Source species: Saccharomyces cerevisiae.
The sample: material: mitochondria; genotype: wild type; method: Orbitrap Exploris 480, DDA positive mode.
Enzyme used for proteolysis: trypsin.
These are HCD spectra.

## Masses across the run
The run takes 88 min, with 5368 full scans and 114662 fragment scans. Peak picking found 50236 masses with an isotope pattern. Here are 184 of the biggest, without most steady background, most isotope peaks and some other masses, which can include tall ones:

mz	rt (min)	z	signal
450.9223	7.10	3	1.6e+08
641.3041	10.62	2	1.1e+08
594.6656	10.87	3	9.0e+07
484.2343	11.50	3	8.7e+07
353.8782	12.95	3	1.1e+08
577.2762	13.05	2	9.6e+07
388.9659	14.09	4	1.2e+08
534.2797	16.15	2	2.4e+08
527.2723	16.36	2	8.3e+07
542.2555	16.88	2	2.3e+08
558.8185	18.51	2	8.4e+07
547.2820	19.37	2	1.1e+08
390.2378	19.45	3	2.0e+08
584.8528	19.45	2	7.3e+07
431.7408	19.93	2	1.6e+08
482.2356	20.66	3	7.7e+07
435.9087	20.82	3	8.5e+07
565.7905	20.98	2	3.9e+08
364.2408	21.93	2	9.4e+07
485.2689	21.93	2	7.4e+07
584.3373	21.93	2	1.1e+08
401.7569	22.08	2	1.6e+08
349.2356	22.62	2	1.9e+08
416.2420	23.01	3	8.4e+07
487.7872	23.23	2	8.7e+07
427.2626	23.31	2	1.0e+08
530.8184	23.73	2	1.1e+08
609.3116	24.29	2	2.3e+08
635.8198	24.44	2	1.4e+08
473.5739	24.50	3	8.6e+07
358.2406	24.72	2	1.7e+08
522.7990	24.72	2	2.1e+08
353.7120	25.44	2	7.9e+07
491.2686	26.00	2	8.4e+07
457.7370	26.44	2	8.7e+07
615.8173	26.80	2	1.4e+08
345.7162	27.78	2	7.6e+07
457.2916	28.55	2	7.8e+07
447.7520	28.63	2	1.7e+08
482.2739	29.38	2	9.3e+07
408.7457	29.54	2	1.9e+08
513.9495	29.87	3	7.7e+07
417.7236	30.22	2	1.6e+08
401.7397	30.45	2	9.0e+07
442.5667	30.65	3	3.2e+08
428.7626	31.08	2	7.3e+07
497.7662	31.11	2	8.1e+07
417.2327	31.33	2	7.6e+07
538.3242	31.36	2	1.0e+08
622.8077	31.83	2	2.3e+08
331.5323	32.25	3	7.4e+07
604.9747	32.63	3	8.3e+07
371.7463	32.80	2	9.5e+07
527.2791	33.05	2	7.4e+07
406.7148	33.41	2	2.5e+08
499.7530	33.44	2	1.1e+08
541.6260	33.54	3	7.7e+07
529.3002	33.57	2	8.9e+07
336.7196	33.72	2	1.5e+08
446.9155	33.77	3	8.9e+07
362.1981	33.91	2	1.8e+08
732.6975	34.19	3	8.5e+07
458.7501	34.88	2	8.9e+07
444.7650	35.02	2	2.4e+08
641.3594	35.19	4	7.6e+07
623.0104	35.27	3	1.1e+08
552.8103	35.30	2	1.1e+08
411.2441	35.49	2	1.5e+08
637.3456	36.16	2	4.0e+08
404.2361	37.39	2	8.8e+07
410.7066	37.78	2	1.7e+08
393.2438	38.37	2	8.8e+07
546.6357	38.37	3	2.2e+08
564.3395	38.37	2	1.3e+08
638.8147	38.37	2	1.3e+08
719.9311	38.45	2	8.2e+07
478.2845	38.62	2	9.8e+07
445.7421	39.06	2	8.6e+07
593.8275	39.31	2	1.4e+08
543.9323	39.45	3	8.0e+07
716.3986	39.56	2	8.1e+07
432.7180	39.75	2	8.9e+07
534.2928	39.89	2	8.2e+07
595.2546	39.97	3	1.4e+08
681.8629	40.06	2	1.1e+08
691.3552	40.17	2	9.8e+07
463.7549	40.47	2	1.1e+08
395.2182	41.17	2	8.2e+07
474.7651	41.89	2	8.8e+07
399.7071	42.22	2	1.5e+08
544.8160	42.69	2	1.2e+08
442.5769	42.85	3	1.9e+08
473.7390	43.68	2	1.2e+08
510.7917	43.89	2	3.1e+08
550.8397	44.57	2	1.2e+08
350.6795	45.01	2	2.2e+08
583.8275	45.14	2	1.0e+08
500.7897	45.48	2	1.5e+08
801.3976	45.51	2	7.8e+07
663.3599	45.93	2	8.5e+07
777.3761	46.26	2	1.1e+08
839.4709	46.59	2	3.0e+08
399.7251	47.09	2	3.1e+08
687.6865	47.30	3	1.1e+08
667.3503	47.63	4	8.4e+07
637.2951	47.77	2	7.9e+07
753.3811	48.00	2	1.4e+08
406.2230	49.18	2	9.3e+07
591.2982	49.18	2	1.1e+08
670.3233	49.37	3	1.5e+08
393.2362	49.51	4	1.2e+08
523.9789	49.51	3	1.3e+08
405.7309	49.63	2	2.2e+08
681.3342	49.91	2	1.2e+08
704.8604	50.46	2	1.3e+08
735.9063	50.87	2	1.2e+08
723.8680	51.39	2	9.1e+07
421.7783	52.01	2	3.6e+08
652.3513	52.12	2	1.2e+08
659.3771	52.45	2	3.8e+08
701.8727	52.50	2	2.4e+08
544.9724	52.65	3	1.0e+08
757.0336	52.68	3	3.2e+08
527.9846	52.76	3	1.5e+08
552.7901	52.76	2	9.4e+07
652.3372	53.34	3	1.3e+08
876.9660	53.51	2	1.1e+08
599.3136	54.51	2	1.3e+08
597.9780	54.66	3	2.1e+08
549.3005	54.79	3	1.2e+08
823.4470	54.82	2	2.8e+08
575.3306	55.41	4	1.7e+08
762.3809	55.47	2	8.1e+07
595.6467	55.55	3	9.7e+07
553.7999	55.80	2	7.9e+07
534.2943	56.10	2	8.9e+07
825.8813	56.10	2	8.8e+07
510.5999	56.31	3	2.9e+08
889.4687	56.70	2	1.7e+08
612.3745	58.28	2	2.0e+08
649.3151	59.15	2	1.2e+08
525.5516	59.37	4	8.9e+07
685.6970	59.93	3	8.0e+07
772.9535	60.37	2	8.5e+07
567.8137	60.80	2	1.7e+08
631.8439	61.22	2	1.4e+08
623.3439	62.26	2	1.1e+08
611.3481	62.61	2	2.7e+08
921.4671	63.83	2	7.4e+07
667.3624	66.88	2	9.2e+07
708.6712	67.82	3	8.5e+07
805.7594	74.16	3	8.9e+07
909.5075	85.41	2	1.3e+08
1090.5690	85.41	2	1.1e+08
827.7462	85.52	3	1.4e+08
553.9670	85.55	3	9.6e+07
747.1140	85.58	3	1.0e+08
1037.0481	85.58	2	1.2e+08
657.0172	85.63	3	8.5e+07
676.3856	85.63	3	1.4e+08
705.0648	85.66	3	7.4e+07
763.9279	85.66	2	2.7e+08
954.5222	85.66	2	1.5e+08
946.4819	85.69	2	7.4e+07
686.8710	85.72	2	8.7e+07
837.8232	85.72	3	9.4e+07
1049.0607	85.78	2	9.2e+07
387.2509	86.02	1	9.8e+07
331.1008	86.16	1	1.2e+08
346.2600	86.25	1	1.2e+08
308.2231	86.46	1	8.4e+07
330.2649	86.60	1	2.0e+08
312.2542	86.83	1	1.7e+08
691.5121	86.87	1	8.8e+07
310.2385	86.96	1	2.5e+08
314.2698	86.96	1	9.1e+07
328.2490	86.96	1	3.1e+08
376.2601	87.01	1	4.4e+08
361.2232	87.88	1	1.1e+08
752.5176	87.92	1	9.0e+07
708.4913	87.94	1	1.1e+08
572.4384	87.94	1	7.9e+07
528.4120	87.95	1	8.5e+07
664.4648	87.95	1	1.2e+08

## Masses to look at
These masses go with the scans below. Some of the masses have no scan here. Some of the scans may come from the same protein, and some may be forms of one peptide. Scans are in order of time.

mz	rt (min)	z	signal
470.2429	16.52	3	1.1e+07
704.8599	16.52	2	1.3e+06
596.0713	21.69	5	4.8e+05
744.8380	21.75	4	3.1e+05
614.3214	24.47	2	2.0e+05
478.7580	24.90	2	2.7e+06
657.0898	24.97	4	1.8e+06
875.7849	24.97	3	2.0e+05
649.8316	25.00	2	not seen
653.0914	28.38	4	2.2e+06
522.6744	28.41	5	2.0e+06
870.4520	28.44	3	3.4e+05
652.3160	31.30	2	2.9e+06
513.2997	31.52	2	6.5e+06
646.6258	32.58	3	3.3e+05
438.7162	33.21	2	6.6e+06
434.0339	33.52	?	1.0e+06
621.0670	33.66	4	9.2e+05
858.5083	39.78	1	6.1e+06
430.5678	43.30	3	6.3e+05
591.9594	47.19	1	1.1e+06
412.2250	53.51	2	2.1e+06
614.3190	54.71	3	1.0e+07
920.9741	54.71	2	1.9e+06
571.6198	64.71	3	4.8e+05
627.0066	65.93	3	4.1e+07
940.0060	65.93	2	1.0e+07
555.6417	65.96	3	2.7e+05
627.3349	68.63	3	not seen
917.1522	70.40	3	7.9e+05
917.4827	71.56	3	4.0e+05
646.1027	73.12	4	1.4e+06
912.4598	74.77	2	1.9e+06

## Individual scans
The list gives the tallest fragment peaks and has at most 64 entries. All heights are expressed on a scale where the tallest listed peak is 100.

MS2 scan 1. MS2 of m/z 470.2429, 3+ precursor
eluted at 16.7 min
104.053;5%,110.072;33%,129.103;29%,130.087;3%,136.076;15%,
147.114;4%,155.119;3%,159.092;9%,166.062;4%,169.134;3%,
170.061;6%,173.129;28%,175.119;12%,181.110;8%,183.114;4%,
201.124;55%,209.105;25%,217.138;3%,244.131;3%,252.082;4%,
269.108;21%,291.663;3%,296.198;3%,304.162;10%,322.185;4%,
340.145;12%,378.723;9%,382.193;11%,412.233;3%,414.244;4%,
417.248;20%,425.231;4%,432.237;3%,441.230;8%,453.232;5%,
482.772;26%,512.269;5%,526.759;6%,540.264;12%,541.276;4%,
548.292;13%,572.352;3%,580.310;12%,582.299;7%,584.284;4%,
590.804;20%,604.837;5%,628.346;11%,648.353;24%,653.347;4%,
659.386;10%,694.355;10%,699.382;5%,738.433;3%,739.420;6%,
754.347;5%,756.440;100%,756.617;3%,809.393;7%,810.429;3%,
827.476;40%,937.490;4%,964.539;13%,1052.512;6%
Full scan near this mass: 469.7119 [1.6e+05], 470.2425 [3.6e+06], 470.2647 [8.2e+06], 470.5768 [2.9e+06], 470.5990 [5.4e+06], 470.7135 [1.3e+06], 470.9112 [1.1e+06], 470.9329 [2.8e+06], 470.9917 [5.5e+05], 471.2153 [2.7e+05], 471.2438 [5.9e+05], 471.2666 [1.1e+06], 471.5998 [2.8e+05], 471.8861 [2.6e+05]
Fragment annotation: 175.119 [y1 +R]; 304.162 [y2 +E]; 417.248 [y3 +L]; 580.310 [y4 +Y]; 694.355 [y5 +N]; 809.393 [y6 +D]; 937.490 [y7 +K]; 1052.512 [y8 +D]; 526.759 [y8^2]; 590.804 [y9^2 +K]; 582.299 [y9-17^2]; 291.663 [b5-18^2]; 201.124 [a2]; 136.076 [imm(Y)]
Proposed peptides:
1. DLKDKDNYLER - 99%
From: Large ribosomal subunit protein bL32m (MRPL32, P25348)
Likely also present: LSIMHAPSARPTK [z=3] - 147.114 [y1]; 572.352 [y5]; 653.347 [b6]; 659.386 [y6]; 756.440 [y7]; 827.476 [y8]; 964.539 [y9]

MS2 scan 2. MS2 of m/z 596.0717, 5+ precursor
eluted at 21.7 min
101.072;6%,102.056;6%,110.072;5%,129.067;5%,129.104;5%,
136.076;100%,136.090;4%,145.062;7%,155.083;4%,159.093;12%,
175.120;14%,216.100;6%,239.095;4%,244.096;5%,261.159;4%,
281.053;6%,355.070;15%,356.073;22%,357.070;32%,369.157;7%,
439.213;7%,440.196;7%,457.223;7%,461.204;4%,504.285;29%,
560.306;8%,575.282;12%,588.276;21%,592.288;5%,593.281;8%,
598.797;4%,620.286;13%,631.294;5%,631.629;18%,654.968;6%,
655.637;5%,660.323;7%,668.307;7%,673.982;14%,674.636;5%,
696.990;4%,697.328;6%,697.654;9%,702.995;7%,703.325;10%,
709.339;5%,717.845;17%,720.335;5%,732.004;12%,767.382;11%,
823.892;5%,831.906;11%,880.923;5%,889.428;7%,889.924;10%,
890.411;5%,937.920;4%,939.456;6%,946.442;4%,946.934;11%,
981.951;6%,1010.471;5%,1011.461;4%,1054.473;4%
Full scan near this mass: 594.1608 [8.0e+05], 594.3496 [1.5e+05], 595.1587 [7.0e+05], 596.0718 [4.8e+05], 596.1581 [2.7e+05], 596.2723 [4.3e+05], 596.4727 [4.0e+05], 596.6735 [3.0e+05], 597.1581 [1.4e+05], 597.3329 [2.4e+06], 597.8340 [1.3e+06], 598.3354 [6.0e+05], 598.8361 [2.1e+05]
Fragment annotation: 175.120 [y1 +R]; 660.323 [y5]; 598.797 [y9^2]; 717.845 [y11^2 +TH]; 767.382 [y12^2 +V]; 831.906 [y13^2 +E]; 889.428 [y14^2 +D]; 593.281 [y14^3]; 946.442 [y15^2 +N]; 631.294 [y15^3]; 981.951 [y16^2 +A]; 654.968 [y16^3]; 1010.471 [y17^2 +G]; 673.982 [y17^3]; 702.995 [y18^3 +S]; 732.004 [y19^3 +S]; 457.223 [b4]; 620.286 [b5 +Y]; 709.339 [y11-17^2]; 937.920 [y15-17^2]; 369.157 [b3-17]; 439.213 [b4-18]; 440.196 [b4-17]; 101.072 [a1]; 129.067 [internal GA]; 145.062 [internal SG]; 216.100 [internal SGA]; 244.096 [internal EN]; 102.056 [imm(E)]; 110.072 [imm(H)]; 136.076 [imm(Y)]; 159.093 [imm(W)]; 703.325 [y18^3 M+1]; 889.924 [y14^2 M+1]
Proposed peptides:
1. QAWAYYSSGANDEVTHRENHNAYHR - 99%
From: L-lactate dehydrogenase (cytochrome) (CYB2, P00175)

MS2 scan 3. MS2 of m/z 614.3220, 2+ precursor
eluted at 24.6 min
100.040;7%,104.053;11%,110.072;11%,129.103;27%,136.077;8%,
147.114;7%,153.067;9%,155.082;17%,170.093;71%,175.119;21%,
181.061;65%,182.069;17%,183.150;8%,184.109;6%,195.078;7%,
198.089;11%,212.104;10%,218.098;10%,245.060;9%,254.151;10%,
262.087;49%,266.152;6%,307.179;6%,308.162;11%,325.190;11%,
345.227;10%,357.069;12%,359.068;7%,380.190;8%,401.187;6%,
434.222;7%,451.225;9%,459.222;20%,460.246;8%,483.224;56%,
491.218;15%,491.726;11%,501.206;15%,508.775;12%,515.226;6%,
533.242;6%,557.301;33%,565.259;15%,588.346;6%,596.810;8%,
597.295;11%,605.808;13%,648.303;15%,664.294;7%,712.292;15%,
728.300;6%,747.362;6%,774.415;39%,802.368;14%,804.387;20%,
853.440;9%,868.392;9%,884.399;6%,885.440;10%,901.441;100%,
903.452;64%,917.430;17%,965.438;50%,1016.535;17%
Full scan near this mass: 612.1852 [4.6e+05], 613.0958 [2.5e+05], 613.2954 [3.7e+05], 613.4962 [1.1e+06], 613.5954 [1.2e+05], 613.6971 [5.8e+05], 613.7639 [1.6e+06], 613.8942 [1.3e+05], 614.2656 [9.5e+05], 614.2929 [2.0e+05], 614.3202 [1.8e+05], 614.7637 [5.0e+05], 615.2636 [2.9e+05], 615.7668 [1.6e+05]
Fragment annotation: 175.119 [y1 +R]; 345.227 [y3 +VA]; 460.246 [y4 +D]; 588.346 [y5 +K]; 774.415 [y7 +GE]; 903.452 [y8 +E]; 1016.535 [y9 +L]; 508.775 [y9^2]; 557.301 [y10^2 +P]; 212.104 [b2 +NP]; 325.190 [b3 +L]; 885.440 [y8-18]; 195.078 [b2-17]; 307.179 [b3-18]; 308.162 [b3-17]; 483.224 [b9-17^2]; 184.109 [a2]; 605.808 [p-17^2]
Proposed peptides:
1. NPLEGEKDVAR - 99%
From: L-lactate dehydrogenase (cytochrome) (CYB2, P00175)

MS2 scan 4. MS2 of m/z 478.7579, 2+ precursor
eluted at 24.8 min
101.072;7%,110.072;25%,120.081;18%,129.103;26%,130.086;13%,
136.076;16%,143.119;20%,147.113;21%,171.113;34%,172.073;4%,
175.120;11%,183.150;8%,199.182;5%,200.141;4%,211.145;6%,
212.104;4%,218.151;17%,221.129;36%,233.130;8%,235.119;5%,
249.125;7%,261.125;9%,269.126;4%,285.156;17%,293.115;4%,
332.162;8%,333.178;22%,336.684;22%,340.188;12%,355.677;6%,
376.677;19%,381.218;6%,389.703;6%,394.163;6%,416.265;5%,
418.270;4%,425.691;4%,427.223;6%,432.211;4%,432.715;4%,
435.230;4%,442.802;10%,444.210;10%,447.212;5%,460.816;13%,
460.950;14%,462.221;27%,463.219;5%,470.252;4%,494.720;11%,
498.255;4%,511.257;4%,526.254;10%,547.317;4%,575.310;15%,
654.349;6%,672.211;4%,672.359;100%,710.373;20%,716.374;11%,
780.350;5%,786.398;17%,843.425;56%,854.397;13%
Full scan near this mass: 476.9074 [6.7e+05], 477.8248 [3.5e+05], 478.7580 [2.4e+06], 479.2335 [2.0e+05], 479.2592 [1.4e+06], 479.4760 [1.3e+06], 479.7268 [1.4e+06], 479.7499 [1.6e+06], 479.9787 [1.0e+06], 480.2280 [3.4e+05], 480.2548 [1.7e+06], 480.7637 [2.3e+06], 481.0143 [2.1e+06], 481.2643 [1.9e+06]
Fragment annotation: 147.113 [y1 +K]; 333.178 [y3 +GE]; 462.221 [y4 +E]; 575.310 [y5 +L]; 672.359 [y6 +P]; 336.684 [y6^2]; 786.398 [y7 +N]; 843.425 [y8 +G]; 171.113 [b2 +LG]; 285.156 [b3 +N]; 129.103 [y1-18]; 130.086 [y1-17]; 444.210 [y4-18]; 654.349 [y6-18]; 143.119 [a2]; 172.073 [internal GN]; 183.150 [internal PL-28]; 211.145 [internal PL]; 212.104 [internal NP]; 269.126 [internal GNP]; 340.188 [internal PLE]; 526.254 [internal PLEGE]
Proposed peptides:
1. LGNPLEGEK - 99%
From: L-lactate dehydrogenase (cytochrome) (CYB2, P00175)

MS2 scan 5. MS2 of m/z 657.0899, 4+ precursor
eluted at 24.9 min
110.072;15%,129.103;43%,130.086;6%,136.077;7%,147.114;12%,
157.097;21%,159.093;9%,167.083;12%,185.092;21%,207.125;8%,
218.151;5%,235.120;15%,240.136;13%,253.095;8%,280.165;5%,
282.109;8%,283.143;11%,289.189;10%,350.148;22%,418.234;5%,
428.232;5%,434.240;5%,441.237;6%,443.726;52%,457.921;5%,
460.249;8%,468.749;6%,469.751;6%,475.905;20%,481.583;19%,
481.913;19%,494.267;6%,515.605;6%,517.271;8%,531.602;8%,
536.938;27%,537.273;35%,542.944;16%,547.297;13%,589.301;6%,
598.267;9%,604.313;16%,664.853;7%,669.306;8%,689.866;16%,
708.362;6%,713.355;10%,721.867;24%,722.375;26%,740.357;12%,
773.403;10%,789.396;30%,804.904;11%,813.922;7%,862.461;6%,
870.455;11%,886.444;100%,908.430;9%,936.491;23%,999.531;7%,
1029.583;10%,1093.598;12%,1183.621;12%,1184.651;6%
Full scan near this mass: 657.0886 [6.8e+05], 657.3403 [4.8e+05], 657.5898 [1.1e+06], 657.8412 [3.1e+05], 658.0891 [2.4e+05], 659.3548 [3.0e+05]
Fragment annotation: 147.114 [y1 +K]; 218.151 [y2 +A]; 289.189 [y3 +A]; 418.234 [y4 +E]; 604.313 [y5 +W]; 789.396 [y7 +GQ]; 886.444 [y8 +P]; 443.726 [y8^2]; 999.531 [y9 +L]; 1183.621 [y11 +PS]; 1093.598 [b9]; 547.297 [b9^2]; 721.867 [b12^2 +PHD]; 481.583 [b12^3]; 813.922 [b14^2 +PS]; 542.944 [b14^3]; 870.455 [b15^2 +L]; 129.103 [y1-18]; 130.086 [y1-17]; 240.136 [b2-18]; 862.461 [b7-18]; 713.355 [b12-17^2]; 804.904 [b14-18^2]; 157.097 [internal PS-28]; 167.083 [internal PS-18]; 185.092 [internal PS]; 207.125 [internal PH-28]; 235.120 [internal PH]; 253.095 [internal HD]; 283.143 [internal PGQ]; 350.148 [internal PHD]; 598.267 [internal PGQWE]; 669.306 [internal PGQWEA]; 110.072 [imm(H)]; 159.093 [imm(W)]; 481.913 [b12^3 M+1]; 722.375 [b12^2 M+1]
Proposed peptides:
1. KEKPM(+15.99)LHNVPHDPSLPGQWEAAK - 90%
From: Cytochrome c oxidase assembly protein COX20, mitochondrial (COX20, Q04935)

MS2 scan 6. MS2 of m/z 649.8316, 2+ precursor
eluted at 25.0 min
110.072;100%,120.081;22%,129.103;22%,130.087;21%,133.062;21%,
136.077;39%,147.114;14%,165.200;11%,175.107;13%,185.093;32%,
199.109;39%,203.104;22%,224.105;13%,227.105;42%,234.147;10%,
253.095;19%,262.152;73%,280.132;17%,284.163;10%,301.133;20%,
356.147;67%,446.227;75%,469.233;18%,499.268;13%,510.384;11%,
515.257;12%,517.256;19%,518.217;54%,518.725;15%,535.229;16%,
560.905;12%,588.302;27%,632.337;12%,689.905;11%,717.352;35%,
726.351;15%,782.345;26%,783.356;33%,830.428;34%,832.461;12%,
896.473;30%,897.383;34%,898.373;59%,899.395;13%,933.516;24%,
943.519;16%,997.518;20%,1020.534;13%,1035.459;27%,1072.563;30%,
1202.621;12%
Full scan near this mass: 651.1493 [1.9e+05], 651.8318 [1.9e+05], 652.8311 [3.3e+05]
Fragment annotation: 147.114 [y1 +K]; 446.227 [y4 +PSD]; 517.256 [y5 +A]; 588.302 [y6 +A]; 717.352 [y7 +E]; 830.428 [y8 +I]; 943.519 [y9 +I]; 1072.563 [y10 +E]; 227.105 [b2 +PE]; 356.147 [b3 +E]; 469.233 [b4 +I]; 129.103 [y1-18]; 130.087 [y1-17]; 199.109 [a2]
Proposed peptides:
1. PEEIIEAAPSDK - 99%
From: L-lactate dehydrogenase (cytochrome) (CYB2, P00175)

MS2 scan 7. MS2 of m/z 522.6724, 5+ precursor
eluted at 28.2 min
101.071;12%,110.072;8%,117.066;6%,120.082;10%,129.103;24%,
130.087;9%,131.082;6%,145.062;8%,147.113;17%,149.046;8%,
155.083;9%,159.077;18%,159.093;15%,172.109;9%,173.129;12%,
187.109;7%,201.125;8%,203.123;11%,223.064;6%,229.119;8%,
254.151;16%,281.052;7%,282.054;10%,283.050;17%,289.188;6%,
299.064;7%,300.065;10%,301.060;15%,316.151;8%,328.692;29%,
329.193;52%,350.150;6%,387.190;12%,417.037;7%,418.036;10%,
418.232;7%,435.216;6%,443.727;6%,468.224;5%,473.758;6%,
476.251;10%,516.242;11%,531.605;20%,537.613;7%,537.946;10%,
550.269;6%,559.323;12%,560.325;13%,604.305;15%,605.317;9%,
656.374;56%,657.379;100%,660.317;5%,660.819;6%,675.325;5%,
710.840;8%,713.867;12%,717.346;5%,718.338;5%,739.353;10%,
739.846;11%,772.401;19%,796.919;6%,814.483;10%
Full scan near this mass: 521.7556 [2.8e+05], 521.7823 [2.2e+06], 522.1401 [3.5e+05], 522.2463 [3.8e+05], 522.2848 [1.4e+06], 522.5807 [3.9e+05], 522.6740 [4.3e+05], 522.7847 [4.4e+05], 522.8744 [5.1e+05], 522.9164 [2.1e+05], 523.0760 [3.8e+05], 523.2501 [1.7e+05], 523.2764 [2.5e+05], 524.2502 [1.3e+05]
Relative to scan 5, this peptide measures about 16.00 Da lighter. The peaks in common include scan 5's y1, y3, y4, y5 and y8^2. Moved by the same mass, divided by the ion's charge: scan 5's b12^2 to 713.867, b12^3 to 476.251, b14^3 to 537.613.
Fragment annotation: 147.113 [y1 +K]; 289.188 [y3 +AA]; 418.232 [y4 +E]; 604.305 [y5 +W]; 443.727 [y8^2 +PGQ]; 713.867 [b12^2]; 476.251 [b12^3]; 537.613 [b14^3 +PS]; 129.103 [y1-18]; 130.087 [y1-17]; 201.125 [y2-17]; 435.216 [y8-17^2]; 796.919 [b14-18^2]; 101.071 [imm(Q)]; 110.072 [imm(H)]; 159.093 [imm(W)]; 537.946 [b14^3 M+1]
Proposed peptides:
1. KEKPMLHNVPHDPSLPGQWEAAK - 90%
From: Cytochrome c oxidase assembly protein COX20, mitochondrial (COX20, Q04935)

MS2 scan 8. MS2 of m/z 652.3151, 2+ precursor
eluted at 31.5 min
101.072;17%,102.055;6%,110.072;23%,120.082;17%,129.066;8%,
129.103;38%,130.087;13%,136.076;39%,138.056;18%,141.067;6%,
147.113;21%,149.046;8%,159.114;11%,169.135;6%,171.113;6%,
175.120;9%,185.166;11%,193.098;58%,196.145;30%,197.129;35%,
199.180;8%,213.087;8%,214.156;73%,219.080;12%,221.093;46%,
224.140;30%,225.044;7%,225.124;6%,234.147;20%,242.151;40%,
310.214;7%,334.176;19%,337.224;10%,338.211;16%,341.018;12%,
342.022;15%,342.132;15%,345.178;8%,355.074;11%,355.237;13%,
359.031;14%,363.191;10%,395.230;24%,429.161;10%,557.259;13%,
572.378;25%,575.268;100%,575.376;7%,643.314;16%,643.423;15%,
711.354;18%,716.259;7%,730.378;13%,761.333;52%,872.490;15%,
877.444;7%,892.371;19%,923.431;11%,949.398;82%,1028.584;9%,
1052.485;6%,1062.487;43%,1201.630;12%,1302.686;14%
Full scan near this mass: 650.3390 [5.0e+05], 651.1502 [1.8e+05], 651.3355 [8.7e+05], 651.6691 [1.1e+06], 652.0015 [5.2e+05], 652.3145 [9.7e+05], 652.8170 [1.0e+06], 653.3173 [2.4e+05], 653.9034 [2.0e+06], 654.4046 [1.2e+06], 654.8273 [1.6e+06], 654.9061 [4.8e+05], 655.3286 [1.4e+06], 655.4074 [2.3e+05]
Fragment annotation: 147.113 [y1 +K]; 234.147 [y2 +S]; 363.191 [y3 +E]; 575.268 [y5 +PD]; 761.333 [y7 +GE]; 892.371 [y8 +M]; 949.398 [y9 +G]; 1062.487 [y10 +I]; 242.151 [b2 +QL]; 355.237 [b3 +I]; 129.103 [y1-18]; 130.087 [y1-17]; 345.178 [y3-18]; 557.259 [y5-18]; 224.140 [b2-18]; 225.124 [b2-17]; 337.224 [b3-18]; 338.211 [b3-17]; 395.230 [b4-17]; 711.354 [b7-18]; 923.431 [b9-18]; 1052.485 [b10-18]; 101.072 [a1]; 214.156 [a2]; 643.314 [p-18^2]; 171.113 [internal IG]; 213.087 [internal PD]; 342.132 [internal EPD]; 429.161 [internal PDES]; 102.055 [imm(E)]
Proposed peptides:
1. QLIGMGEPDESK - 99%
From: Putative N-terminal acetyltransferase 2 (NAT2, P37293)

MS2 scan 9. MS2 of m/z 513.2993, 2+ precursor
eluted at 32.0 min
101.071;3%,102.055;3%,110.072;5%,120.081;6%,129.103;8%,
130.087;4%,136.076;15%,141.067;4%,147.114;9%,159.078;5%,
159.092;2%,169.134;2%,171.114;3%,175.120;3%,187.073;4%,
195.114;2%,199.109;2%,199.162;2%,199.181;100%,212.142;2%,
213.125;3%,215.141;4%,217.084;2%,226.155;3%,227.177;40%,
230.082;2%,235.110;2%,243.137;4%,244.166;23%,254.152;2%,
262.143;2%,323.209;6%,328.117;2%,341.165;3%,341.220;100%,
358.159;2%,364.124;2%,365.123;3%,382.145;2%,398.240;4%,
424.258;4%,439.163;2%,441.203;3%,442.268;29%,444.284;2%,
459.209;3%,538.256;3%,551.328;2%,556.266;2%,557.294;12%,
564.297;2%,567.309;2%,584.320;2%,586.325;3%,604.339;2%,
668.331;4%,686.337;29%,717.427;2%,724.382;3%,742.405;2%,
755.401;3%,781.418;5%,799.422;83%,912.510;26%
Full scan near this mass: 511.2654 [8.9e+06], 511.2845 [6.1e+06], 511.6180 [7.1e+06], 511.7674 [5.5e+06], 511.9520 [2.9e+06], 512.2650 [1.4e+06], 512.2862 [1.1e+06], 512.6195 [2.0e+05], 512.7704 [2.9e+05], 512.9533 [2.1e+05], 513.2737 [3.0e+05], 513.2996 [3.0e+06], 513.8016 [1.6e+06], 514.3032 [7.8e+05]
Fragment annotation: 147.114 [y1 +K]; 244.166 [y2 +P]; 341.220 [y3 +P]; 442.268 [y4 +T]; 557.294 [y5 +D]; 686.337 [y6 +E]; 799.422 [y7 +L]; 912.510 [y8 +L]; 227.177 [b2 +IL]; 129.103 [y1-18]; 130.087 [y1-17]; 226.155 [y2-18]; 323.209 [y3-18]; 424.258 [y4-18]; 213.125 [y4-17^2]; 668.331 [y6-18]; 781.418 [y7-18]; 199.181 [a2]; 171.114 [internal TP-28]; 195.114 [internal PP]; 199.109 [internal TP]; 215.141 [internal LE-28]; 217.084 [internal DT]; 243.137 [internal LE]; 459.209 [internal LEDT]; 102.055 [imm(E)]
Proposed peptides:
1. ILLEDTPPK - 99%
From: Cytochrome c oxidase assembly protein COX20, mitochondrial (COX20, Q04935)

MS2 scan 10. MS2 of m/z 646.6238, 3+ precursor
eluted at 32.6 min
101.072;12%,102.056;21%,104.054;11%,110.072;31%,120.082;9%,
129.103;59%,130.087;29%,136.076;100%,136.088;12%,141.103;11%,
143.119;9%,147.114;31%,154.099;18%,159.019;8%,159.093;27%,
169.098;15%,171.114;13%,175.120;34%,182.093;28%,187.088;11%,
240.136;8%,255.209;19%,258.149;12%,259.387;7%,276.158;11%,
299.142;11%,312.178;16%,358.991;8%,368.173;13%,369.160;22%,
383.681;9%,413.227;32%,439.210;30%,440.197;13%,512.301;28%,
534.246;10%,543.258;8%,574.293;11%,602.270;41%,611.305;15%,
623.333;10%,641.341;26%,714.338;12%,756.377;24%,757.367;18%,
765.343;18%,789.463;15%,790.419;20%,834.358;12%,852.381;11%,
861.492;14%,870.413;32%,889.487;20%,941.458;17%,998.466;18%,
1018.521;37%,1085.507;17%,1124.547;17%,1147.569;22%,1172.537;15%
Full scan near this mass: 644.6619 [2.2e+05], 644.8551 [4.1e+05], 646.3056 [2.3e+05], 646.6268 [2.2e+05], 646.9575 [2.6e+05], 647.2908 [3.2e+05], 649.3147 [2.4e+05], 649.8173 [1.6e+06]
Fragment annotation: 175.120 [y1 +R]; 312.178 [y2 +H]; 413.227 [y3 +T]; 512.301 [y4 +V]; 641.341 [y5 +E]; 756.377 [y6 +D]; 870.413 [y7 +N]; 941.458 [y8 +A]; 998.466 [y9 +G]; 1085.507 [y10 +S]; 543.258 [y10^2]; 1172.537 [y11 +S]; 369.160 [b3 +(-17.03)-QAW]; 440.197 [b4 +A]; 623.333 [y5-18]; 534.246 [y10-18^2]; 101.072 [imm(Q)]; 102.056 [imm(E)]; 110.072 [imm(H)]; 136.076 [imm(Y)]; 159.093 [imm(W)]
Proposed peptides:
1. (-17.03)-QAWAYYSSGANDEVTHR - 99%
From: L-lactate dehydrogenase (cytochrome) (CYB2, P00175)

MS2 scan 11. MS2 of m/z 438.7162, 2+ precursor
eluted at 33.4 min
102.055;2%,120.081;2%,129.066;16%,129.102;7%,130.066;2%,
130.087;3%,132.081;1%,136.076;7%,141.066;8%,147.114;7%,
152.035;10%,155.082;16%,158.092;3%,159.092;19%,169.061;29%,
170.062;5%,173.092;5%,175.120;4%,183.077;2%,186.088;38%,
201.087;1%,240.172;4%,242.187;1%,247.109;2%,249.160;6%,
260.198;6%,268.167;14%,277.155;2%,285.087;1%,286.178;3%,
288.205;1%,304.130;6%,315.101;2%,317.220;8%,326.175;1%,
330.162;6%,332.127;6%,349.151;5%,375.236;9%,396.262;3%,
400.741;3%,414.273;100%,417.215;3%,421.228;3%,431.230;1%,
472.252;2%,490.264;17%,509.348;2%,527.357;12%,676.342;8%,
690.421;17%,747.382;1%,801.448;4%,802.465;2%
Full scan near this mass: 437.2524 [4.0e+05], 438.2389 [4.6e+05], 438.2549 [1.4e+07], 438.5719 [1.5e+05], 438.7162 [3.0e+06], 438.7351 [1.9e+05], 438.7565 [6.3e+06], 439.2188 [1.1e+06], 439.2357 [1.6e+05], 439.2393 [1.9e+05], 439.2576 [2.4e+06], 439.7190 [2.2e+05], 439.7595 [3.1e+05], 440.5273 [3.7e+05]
Fragment annotation: 175.120 [y1 +R]; 288.205 [y2 +I]; 375.236 [y3 +S]; 490.264 [y4 +D]; 676.342 [y5 +W]; 747.382 [y6 +A]; 201.087 [b2 +EA]; 158.092 [y1-17]; 472.252 [y4-18]; 330.162 [y5-17^2]; 183.077 [b2-18]; 102.055 [a1]; 173.092 [a2]; 159.092 [imm(W)]
Proposed peptides:
1. EAWDSIR - 99%
From: Cytochrome c oxidase assembly protein COX20, mitochondrial (COX20, Q04935)

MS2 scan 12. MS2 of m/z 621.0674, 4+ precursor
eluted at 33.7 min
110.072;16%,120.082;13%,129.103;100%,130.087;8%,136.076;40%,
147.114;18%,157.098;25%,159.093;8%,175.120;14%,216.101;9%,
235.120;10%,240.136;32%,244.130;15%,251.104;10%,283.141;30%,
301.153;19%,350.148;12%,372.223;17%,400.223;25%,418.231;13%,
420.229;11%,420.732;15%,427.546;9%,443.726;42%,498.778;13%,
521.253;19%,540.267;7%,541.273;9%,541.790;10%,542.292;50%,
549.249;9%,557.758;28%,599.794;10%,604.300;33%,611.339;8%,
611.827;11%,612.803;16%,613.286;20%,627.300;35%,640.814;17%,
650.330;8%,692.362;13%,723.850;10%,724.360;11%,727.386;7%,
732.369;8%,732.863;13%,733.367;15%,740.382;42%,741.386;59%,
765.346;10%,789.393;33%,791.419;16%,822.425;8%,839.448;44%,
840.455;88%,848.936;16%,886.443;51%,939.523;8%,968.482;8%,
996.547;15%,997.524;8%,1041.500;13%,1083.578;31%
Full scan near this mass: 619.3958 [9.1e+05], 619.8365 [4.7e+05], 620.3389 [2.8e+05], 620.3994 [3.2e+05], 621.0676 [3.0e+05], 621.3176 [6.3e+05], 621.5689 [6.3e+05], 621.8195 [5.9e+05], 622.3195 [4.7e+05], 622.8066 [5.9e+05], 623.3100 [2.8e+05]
Compared with scan 7, this peptide measures about 128.09 Da lighter. Recurring here: scan 7's y1, y4 and y8^2.
Fragment annotation: 147.114 [y1 +K]; 418.231 [y4 +EAA]; 732.369 [y6 +QW]; 789.393 [y7 +G]; 886.443 [y8 +P]; 443.726 [y8^2]; 129.103 [y1-18]; 130.087 [y1-17]; 400.223 [y4-18]; 240.136 [b2-18]; 640.814 [b11-18^2]; 732.863 [b13-18^2]; 283.141 [internal PGQ]; 350.148 [internal PHD]; 692.362 [internal PMLHNV]; 110.072 [imm(H)]; 159.093 [imm(W)]; 733.367 [b13-18^2 M+1]
Proposed peptides:
1. EKPMLHNVPHDPSLPGQWEAAK - 90%
From: Cytochrome c oxidase assembly protein COX20, mitochondrial (COX20, Q04935)

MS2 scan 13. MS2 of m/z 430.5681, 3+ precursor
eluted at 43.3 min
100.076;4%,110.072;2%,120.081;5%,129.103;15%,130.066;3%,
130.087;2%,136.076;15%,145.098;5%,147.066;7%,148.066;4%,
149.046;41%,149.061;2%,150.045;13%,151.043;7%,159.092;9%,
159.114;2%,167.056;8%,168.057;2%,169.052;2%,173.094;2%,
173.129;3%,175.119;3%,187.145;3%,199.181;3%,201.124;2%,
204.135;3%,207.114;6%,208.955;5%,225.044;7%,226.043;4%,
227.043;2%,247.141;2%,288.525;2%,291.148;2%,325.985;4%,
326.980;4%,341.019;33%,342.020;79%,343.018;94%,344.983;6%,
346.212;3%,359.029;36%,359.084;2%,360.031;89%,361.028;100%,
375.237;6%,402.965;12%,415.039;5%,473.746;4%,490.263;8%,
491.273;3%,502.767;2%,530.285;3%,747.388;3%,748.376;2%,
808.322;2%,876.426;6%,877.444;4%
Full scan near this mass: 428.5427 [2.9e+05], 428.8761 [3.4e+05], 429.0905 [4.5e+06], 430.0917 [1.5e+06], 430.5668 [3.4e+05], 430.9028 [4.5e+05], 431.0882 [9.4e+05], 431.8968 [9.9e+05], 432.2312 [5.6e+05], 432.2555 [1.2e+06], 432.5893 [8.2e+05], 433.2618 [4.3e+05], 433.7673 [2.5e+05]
Compared with scan 11, the neutral mass is about 413.26 Da heavier. Shared peaks include scan 11's y1, y3, y4 and y6.
Fragment annotation: 175.119 [y1 +R]; 375.237 [y3 +SI]; 490.263 [y4 +D]; 747.388 [y6 +AW]; 876.426 [y7 +E]; 502.767 [y8^2 +K]; 173.094 [b2 +AT]; 145.098 [a2]; 159.092 [imm(W)]
Proposed peptides:
1. ATLKEAWDSIR - 90%
From: Cytochrome c oxidase assembly protein COX20, mitochondrial (COX20, Q04935)

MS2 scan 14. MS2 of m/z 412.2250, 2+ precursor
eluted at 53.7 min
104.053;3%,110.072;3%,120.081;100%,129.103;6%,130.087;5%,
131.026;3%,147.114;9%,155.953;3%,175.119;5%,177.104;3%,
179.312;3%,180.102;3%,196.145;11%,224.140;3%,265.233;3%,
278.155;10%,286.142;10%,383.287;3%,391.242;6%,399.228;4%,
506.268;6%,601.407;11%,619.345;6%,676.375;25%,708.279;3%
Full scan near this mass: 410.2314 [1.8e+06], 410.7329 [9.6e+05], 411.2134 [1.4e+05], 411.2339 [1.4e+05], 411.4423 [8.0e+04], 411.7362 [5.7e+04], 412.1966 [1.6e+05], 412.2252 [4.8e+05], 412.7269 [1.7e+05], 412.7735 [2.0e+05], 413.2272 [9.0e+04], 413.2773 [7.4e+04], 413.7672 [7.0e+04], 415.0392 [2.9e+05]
Fragment annotation: 147.114 [y1 +K]; 278.155 [y2 +M]; 391.242 [y3 +L]; 506.268 [y4 +D]; 676.375 [y6 +GI]; 129.103 [y1-18]; 130.087 [y1-17]; 177.104 [a2]; 286.142 [internal GID]; 399.228 [internal GIDL]; 104.053 [imm(M)]; 120.081 [imm(F)]
Proposed peptides:
1. FGIDLMK - 99%
From: Putative N-terminal acetyltransferase 2 (NAT2, P37293)

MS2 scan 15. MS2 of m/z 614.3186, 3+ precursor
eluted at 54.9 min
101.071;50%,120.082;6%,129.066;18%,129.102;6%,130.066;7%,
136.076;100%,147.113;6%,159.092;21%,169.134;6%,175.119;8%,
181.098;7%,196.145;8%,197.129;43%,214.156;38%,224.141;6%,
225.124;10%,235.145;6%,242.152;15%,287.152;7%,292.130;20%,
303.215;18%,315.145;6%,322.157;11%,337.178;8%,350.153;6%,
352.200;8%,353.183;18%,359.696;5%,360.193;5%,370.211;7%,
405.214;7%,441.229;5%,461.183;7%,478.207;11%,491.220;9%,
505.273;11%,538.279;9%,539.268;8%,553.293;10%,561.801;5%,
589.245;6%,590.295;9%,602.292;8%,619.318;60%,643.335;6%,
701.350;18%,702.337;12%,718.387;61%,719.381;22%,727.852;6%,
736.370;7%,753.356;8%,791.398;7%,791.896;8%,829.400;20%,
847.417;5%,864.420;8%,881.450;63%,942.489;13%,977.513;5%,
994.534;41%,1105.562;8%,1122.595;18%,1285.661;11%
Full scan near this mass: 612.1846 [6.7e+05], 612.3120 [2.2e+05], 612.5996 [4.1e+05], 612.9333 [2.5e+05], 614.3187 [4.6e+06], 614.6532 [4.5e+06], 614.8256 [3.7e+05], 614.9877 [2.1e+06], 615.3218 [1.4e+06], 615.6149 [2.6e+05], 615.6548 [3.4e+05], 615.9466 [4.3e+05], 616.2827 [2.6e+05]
Fragment annotation: 147.113 [y1 +K]; 303.215 [y2 +R]; 505.273 [y4 +SD]; 619.318 [y5 +N]; 718.387 [y6 +V]; 359.696 [y6^2]; 881.450 [y7 +Y]; 441.229 [y7^2]; 994.534 [y8 +L]; 1122.595 [y9 +Q]; 561.801 [y9^2]; 1285.661 [y10 +Y]; 643.335 [y10^2]; 736.370 [y11^2 +W]; 242.152 [b2 +QI]; 370.211 [b3 +Q]; 847.417 [b6 +WYQ]; 129.102 [y1-18]; 602.292 [y5-17]; 864.420 [y7-17]; 977.513 [y8-17]; 553.293 [y9-17^2]; 727.852 [y11-17^2]; 791.398 [y12-18^2]; 791.896 [y12-17^2]; 224.141 [b2-18]; 225.124 [b2-17]; 352.200 [b3-18]; 353.183 [b3-17]; 538.279 [b4-18]; 539.268 [b4-17]; 701.350 [b5-18]; 829.400 [b6-18]; 942.489 [b7-18]; 1105.562 [b8-18]; 101.071 [a1]; 214.156 [a2]; 287.152 [internal QW-28]; 292.130 [internal YQ]; 315.145 [internal QW]; 322.157 [internal WY-28]; 350.153 [internal WY]; 405.214 [internal YQL]; 478.207 [internal QWY]; 136.076 [imm(Y)]; 159.092 [imm(W)]
Proposed peptides:
1. QIQWYQLYVNSDRK - 99%
From: L-lactate dehydrogenase (cytochrome) (CYB2, P00175)

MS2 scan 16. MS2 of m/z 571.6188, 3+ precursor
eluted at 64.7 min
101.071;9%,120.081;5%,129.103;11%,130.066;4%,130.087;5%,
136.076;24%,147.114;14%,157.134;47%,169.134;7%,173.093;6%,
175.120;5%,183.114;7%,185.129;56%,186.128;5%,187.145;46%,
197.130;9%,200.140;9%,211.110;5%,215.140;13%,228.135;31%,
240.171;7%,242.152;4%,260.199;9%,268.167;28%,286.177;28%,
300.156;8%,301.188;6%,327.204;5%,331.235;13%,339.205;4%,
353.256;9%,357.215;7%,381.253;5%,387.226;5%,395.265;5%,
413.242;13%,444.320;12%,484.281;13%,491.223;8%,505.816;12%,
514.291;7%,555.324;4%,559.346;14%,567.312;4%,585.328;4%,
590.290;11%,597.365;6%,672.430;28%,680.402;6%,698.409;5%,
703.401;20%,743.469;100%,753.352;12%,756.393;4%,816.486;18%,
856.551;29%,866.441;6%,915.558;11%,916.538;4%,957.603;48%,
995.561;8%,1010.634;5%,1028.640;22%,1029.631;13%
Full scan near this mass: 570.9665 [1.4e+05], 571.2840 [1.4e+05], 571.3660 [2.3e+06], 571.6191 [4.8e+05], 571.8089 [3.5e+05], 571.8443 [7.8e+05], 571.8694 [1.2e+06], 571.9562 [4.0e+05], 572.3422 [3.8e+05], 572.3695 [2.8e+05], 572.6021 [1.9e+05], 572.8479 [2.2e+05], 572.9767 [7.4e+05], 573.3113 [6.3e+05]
Relative to scan 15, this peptide measures about 128.10 Da lighter. The peaks in common include that scan's b2. Shifted by that mass: scan 15's y2 to 175.120 (y1 here), y5 to 491.223 (y4 here), y6 to 590.290 (y5 here), y7 to 753.352 (y6 here), y8 to 866.441 (y7 here).
Fragment annotation: 175.120 [y1 +R]; 491.223 [y4 +NSD]; 590.290 [y5 +V]; 753.352 [y6 +Y]; 866.441 [y7 +L]; 242.152 [b2 +QI]; 101.071 [a1]; 136.076 [imm(Y)]
Proposed peptides:
1. QIQWYQLYVNSDR - 90%
From: L-lactate dehydrogenase (cytochrome) (CYB2, P00175)
Likely also present: IATIALDIALK [z=2] - 147.114 [y1]; 185.129 [b2]; 260.199 [y2]; 286.177 [b3]; 331.235 [y3]; 444.320 [y4]; 559.346 [y5]; 672.430 [y6]; 698.409 [b7]; 743.469 [y7]; 856.551 [y8]; 957.603 [y9]; 1028.640 [y10]

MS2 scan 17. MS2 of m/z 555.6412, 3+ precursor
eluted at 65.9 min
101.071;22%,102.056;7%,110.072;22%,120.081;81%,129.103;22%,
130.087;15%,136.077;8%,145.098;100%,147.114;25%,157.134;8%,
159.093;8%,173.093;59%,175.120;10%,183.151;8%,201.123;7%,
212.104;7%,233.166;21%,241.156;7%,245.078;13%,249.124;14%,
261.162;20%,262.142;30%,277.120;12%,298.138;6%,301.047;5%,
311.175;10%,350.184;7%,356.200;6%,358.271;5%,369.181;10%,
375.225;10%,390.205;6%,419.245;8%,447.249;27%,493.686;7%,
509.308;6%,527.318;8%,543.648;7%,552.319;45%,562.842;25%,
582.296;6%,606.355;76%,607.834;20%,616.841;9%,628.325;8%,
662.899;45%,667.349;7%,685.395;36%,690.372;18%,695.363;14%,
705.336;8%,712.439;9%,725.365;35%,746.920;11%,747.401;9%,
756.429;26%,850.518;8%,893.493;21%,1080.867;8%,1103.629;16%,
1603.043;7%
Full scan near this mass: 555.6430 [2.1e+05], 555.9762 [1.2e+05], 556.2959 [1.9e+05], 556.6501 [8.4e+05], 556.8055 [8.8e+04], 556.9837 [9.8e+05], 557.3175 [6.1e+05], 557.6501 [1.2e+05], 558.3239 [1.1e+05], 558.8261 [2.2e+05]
Fragment annotation: 147.114 [y1 +K]; 262.142 [y2 +D]; 375.225 [y3 +I]; 685.395 [y6 +PNV]; 756.429 [y7 +A]; 893.493 [y8 +H]; 447.249 [y8^2]; 1103.629 [y10 +PL]; 552.319 [y10^2]; 616.841 [y11^2 +E]; 690.372 [y12^2 +F]; 746.920 [y13^2 +I]; 173.093 [b2 +TA]; 129.103 [y1-18]; 130.087 [y1-17]; 607.834 [y11-18^2]; 145.098 [a2]; 212.104 [internal PN]; 233.166 [internal IF-28]; 249.124 [internal FE-28]; 261.162 [internal IF]; 277.120 [internal FE]; 311.175 [internal PNV]; 390.205 [internal IFE]; 419.245 [internal PLHA]; 102.056 [imm(E)]; 110.072 [imm(H)]; 120.081 [imm(F)]
Proposed peptides:
1. TAIFEPLHAPNVIDK - 99%
From: L-lactate dehydrogenase (cytochrome) (CYB2, P00175)

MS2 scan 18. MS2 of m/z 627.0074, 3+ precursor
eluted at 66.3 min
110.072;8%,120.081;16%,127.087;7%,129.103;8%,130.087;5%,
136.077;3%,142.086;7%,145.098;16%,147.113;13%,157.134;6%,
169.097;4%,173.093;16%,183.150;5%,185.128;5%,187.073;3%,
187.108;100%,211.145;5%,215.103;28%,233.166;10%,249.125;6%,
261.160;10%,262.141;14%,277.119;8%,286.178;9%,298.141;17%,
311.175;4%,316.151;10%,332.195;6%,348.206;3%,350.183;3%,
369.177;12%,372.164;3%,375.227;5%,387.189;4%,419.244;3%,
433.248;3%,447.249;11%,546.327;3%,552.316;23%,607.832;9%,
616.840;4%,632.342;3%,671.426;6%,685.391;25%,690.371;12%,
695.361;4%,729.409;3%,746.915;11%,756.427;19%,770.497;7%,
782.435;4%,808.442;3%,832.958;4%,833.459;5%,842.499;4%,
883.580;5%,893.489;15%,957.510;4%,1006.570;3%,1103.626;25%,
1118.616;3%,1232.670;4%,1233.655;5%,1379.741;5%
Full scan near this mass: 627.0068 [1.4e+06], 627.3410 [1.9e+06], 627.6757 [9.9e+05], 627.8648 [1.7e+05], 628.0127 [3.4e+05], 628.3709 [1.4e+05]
Against scan 17, this peptide measures about 214.10 Da heavier. The two peak together, so the shorter may have broken off the longer in the ion source. The peaks in common include scan 17's y7, y8, y8^2, y10, y10^2, y11^2, y12^2 and y13^2. Moved by the same mass: scan 17's b2 to 387.189 (b4 here).
Fragment annotation: 147.113 [y1 +K]; 262.141 [y2 +D]; 375.227 [y3 +I]; 685.391 [y6 +PNV]; 756.427 [y7 +A]; 893.489 [y8 +H]; 447.249 [y8^2]; 1006.570 [y9 +L]; 1103.626 [y10 +P]; 552.316 [y10^2]; 1232.670 [y11 +E]; 616.840 [y11^2]; 1379.741 [y12 +F]; 690.371 [y12^2]; 746.915 [y13^2 +I]; 782.435 [y14^2 +A]; 832.958 [y15^2 +T]; 215.103 [b2 +DV]; 316.151 [b3 +T]; 387.189 [b4 +A]; 129.103 [y1-18]; 130.087 [y1-17]; 607.832 [y11-18^2]; 298.141 [b3-18]; 369.177 [b4-18]; 187.108 [a2]; 145.098 [internal TA-28]; 157.134 [internal AI-28]; 169.097 [internal AP]; 173.093 [internal TA]; 183.150 [internal PL-28]; 185.128 [internal AI]; 211.145 [internal PL]; 233.166 [internal IF-28]; 249.125 [internal FE-28]; 261.160 [internal IF]; 277.119 [internal FE]; 286.178 [internal TAI]; 311.175 [internal PNV]; 332.195 [internal AIF]; 348.206 [internal PLH]; 419.244 [internal PLHA]; 433.248 [internal TAIF]; 110.072 [imm(H)]; 120.081 [imm(F)]; 833.459 [y15^2 M+1]
Proposed peptides:
1. DVTAIFEPLHAPNVIDK - 99%
From: L-lactate dehydrogenase (cytochrome) (CYB2, P00175)

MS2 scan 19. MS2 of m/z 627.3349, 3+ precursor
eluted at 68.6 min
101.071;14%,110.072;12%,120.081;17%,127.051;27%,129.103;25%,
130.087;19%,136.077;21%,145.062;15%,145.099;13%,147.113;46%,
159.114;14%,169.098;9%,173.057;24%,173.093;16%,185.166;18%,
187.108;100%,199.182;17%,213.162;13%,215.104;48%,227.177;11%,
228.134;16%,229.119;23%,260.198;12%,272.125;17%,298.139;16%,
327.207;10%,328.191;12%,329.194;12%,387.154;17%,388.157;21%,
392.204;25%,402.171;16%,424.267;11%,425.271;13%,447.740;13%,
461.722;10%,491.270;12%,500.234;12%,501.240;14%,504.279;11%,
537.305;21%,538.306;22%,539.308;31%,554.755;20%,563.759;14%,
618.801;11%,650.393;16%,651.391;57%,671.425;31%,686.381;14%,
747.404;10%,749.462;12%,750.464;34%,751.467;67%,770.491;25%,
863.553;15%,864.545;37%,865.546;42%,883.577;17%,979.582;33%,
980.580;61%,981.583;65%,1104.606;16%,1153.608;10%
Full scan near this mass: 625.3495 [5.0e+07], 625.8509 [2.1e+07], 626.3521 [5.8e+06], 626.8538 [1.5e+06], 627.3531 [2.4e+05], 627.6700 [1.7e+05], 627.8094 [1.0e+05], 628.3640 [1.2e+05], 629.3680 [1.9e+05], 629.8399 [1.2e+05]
Compared with scan 18, the neutral mass is about 0.98 Da heavier. The peaks in common include scan 18's b2 and y1. Shifted by that mass, divided by the ion's charge: scan 18's y6 to 686.381, y8^2 to 447.740, y10 to 1104.606, y13^2 to 747.404.
Fragment annotation: 147.113 [y1 +K]; 686.381 [y6]; 447.740 [y8^2 +HA]; 504.279 [y9^2 +L]; 1104.606 [y10 +P]; 747.404 [y13^2 +IFE]; 215.104 [b2 +DV]; 129.103 [y1-18]; 130.087 [y1-17]; 298.139 [b3-18]; 187.108 [a2]; 110.072 [imm(H)]; 120.081 [imm(F)]
Proposed peptides:
1. DVTAIFEPLHAPN(+0.98)VIDK - 85%
From: L-lactate dehydrogenase (cytochrome) (CYB2, P00175)

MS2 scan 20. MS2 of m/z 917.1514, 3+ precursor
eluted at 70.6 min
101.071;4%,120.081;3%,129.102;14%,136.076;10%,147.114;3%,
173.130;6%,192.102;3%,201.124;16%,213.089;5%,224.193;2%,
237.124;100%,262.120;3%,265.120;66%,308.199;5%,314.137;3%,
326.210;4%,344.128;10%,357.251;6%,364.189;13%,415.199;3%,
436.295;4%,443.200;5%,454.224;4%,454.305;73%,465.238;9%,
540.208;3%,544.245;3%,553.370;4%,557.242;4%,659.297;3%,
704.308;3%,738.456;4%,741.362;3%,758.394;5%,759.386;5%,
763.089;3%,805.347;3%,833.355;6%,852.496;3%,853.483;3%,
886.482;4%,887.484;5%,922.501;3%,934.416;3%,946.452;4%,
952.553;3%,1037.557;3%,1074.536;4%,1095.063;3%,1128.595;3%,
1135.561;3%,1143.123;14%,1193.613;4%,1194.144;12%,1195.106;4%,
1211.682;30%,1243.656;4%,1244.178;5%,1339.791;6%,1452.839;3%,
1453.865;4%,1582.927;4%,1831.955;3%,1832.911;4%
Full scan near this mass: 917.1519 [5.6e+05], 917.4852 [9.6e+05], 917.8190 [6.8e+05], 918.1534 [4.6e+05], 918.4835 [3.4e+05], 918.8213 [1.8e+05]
Fragment annotation: 147.114 [y1 +K]; 357.251 [y3 +PL]; 454.305 [y4 +P]; 553.370 [y5 +V]; 738.456 [y7 +AN]; 852.496 [y8 +N]; 1211.682 [y11 +PYV]; 1339.791 [y12 +K]; 1143.123 [y20^2]; 265.120 [b2 +TY]; 364.189 [b3 +V]; 465.238 [b4 +T]; 129.102 [y1-18]; 436.295 [y4-18]; 237.124 [a2]; 173.130 [internal VT-28]; 201.124 [internal VT]; 213.089 [internal PD]; 262.120 [internal NF]; 308.199 [internal PPL]; 314.137 [internal TPD]; 344.128 [internal PDM]; 443.200 [internal PDMV]; 557.242 [internal PDMVN]; 704.308 [internal PDMVNF]; 120.081 [imm(F)]; 136.076 [imm(Y)]
Proposed peptides:
1. TYVTPDMVNFELKPYVNANVPPLK - 99%
From: Large ribosomal subunit protein mL41 (MRPL27, P36526)

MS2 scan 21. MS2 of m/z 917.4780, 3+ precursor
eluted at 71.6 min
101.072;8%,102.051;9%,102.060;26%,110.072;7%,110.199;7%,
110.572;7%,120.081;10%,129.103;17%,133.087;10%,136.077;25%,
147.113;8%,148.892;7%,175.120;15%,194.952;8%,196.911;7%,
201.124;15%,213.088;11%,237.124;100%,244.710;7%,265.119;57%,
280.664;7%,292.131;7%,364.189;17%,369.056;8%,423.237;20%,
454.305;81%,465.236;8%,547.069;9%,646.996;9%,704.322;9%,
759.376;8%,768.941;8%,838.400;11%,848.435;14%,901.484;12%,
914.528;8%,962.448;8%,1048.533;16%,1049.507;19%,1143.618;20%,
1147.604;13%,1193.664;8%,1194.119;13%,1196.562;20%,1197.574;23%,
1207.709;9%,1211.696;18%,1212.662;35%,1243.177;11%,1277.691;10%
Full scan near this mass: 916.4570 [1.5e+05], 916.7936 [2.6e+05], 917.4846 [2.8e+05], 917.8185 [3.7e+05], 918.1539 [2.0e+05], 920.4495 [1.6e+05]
Fragment annotation: 147.113 [y1 +K]; 454.305 [y4 +PPL]; 1211.696 [y11]; 1143.618 [y20^2]; 1194.119 [y21^2 +T]; 265.119 [b2 +TY]; 364.189 [b3 +V]; 465.236 [b4 +T]; 1197.574 [b21^2]; 129.103 [y1-18]; 237.124 [a2]; 201.124 [internal VT]; 213.088 [internal PD]; 120.081 [imm(F)]; 136.077 [imm(Y)]
Proposed peptides:
1. TYVTPDMVN(+0.98)FELKPYVNANVPPLK - 30%
2. TYVTPDMVNFELKPYVN(+0.98)ANVPPLK - 30%
3. TYVTPDMVNFELKPYVNAN(+0.98)VPPLK - 20%
The site of the modification is ambiguous.
From: Large ribosomal subunit protein mL41 (MRPL27, P36526), if the peptide is right

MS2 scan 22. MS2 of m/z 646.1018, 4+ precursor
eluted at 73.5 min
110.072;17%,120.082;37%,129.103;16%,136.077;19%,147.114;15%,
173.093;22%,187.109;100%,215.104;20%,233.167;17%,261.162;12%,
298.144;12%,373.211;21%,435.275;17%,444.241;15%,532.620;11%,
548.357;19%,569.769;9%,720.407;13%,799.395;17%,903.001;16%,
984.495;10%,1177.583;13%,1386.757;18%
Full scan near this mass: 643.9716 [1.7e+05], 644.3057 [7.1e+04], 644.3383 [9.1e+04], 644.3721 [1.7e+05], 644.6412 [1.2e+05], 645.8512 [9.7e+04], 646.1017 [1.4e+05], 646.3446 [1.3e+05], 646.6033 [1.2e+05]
Fragment annotation: 147.114 [y1 +K]; 373.211 [y3 +PE]; 187.109 [y3^2]; 444.241 [y4 +A]; 720.407 [y6 +YI]; 1386.757 [y12]; 903.001 [y16^2]; 215.104 [b2 +DV]; 129.103 [y1-18]; 298.144 [b3-18]; 173.093 [internal TA]; 233.167 [internal IF-28]; 261.162 [internal IF]; 110.072 [imm(H)]; 120.082 [imm(F)]; 136.077 [imm(Y)]
Proposed peptides:
1. DVTAIFEPLHAPNVIDKYIAPEK at M+1 - 90%
From: L-lactate dehydrogenase (cytochrome) (CYB2, P00175)

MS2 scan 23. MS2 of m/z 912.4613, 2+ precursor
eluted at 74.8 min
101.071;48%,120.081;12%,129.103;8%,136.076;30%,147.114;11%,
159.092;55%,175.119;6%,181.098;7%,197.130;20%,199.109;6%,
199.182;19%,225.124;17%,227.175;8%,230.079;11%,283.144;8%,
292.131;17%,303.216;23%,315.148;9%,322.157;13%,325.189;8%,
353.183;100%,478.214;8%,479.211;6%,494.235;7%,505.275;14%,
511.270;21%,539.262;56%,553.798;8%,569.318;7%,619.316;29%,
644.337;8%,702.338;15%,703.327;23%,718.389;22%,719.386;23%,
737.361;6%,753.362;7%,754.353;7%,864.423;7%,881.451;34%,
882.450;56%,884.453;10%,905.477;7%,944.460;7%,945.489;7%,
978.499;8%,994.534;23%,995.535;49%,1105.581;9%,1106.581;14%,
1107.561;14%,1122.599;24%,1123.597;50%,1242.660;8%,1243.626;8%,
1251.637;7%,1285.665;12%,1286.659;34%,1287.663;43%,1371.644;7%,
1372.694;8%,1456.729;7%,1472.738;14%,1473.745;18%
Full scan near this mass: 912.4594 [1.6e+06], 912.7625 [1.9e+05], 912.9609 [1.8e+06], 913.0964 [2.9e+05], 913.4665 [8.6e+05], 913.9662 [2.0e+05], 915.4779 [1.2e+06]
Compared with scan 15, the neutral mass is about 17.03 Da lighter. Recurring here: that scan's y2, y4, y5, y6, y7, y8, y9 and y10. Shifted by that mass: scan 15's b2 to 225.124, b3 to 353.183.
Fragment annotation: 147.114 [y1 +K]; 303.216 [y2 +R]; 505.275 [y4 +SD]; 619.316 [y5 +N]; 718.389 [y6 +V]; 881.451 [y7 +Y]; 994.534 [y8 +L]; 1122.599 [y9 +Q]; 1285.665 [y10 +Y]; 225.124 [b2 +(-17.03)-QI]; 353.183 [b3 +Q]; 539.262 [b4 +W]; 129.103 [y1-18]; 864.423 [y7-17]; 1105.581 [y9-17]; 197.130 [a2]; 325.189 [a3]; 511.270 [a4]; 292.131 [internal YQ]; 315.148 [internal QW]; 478.214 [internal QWY]; 101.071 [imm(Q)]; 136.076 [imm(Y)]; 159.092 [imm(W)]
Proposed peptides:
1. (-17.03)-QIQWYQLYVNSDRK - 99%
From: L-lactate dehydrogenase (cytochrome) (CYB2, P00175)

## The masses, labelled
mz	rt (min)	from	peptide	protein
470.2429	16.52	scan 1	DLKDKDNYLER	MRPL32
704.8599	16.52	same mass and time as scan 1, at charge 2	DLKDKDNYLER	MRPL32
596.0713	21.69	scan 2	QAWAYYSSGANDEVTHRENHNAYHR	CYB2
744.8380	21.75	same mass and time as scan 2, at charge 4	QAWAYYSSGANDEVTHRENHNAYHR	CYB2
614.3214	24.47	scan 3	NPLEGEKDVAR	CYB2
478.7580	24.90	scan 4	LGNPLEGEK	CYB2
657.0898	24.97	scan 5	KEKPM(+15.99)LHNVPHDPSLPGQWEAAK	COX20
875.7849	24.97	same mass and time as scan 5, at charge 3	KEKPM(+15.99)LHNVPHDPSLPGQWEAAK	COX20
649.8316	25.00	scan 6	PEEIIEAAPSDK	CYB2
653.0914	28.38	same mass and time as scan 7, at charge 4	KEKPMLHNVPHDPSLPGQWEAAK	COX20
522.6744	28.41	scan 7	KEKPMLHNVPHDPSLPGQWEAAK	COX20
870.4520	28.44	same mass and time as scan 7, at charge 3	KEKPMLHNVPHDPSLPGQWEAAK	COX20
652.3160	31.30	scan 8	QLIGMGEPDESK	NAT2
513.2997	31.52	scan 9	ILLEDTPPK	COX20
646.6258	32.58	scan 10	(-17.03)-QAWAYYSSGANDEVTHR	CYB2
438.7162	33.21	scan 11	EAWDSIR	COX20
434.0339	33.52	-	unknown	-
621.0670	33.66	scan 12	EKPMLHNVPHDPSLPGQWEAAK	COX20
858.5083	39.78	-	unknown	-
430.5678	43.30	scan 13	ATLKEAWDSIR	COX20
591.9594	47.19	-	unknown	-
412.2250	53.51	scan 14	FGIDLMK	NAT2
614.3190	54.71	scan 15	QIQWYQLYVNSDRK	CYB2
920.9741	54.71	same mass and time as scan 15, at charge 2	QIQWYQLYVNSDRK	CYB2
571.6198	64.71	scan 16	QIQWYQLYVNSDR	CYB2
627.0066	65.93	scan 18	DVTAIFEPLHAPNVIDK	CYB2
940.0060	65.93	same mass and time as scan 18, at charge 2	DVTAIFEPLHAPNVIDK	CYB2
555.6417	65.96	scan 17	TAIFEPLHAPNVIDK	CYB2
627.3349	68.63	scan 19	DVTAIFEPLHAPN(+0.98)VIDK	CYB2
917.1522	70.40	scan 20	TYVTPDMVNFELKPYVNANVPPLK	MRPL27
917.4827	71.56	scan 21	TYVTPDMVN(+0.98)FELKPYVNANVPPLK (only a guess)	MRPL27, if the peptide is right
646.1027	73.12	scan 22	DVTAIFEPLHAPNVIDKYIAPEK at M+1	CYB2
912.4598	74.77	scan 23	(-17.03)-QIQWYQLYVNSDRK	CYB2

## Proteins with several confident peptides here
- Scans 2, 3, 4, 6, 10, 15, 16, 17, 18, 19, 22 and 23: 10 peptides of L-lactate dehydrogenase (cytochrome) (CYB2, P00175). These scans cover residues 137-159, 219-243, 282-294 and 315-340 of its 591 residues.
- Scans 5, 7, 9, 11, 12 and 13: 5 peptides of Cytochrome c oxidase assembly protein COX20, mitochondrial (COX20, Q04935). These scans cover residues 38-46, 63-73 and 156-178 of its 205 residues.
- Scans 8 and 14: 2 peptides of Putative N-terminal acetyltransferase 2 (NAT2, P37293). These scans cover residues 140-151 and 230-236 of its 288 residues.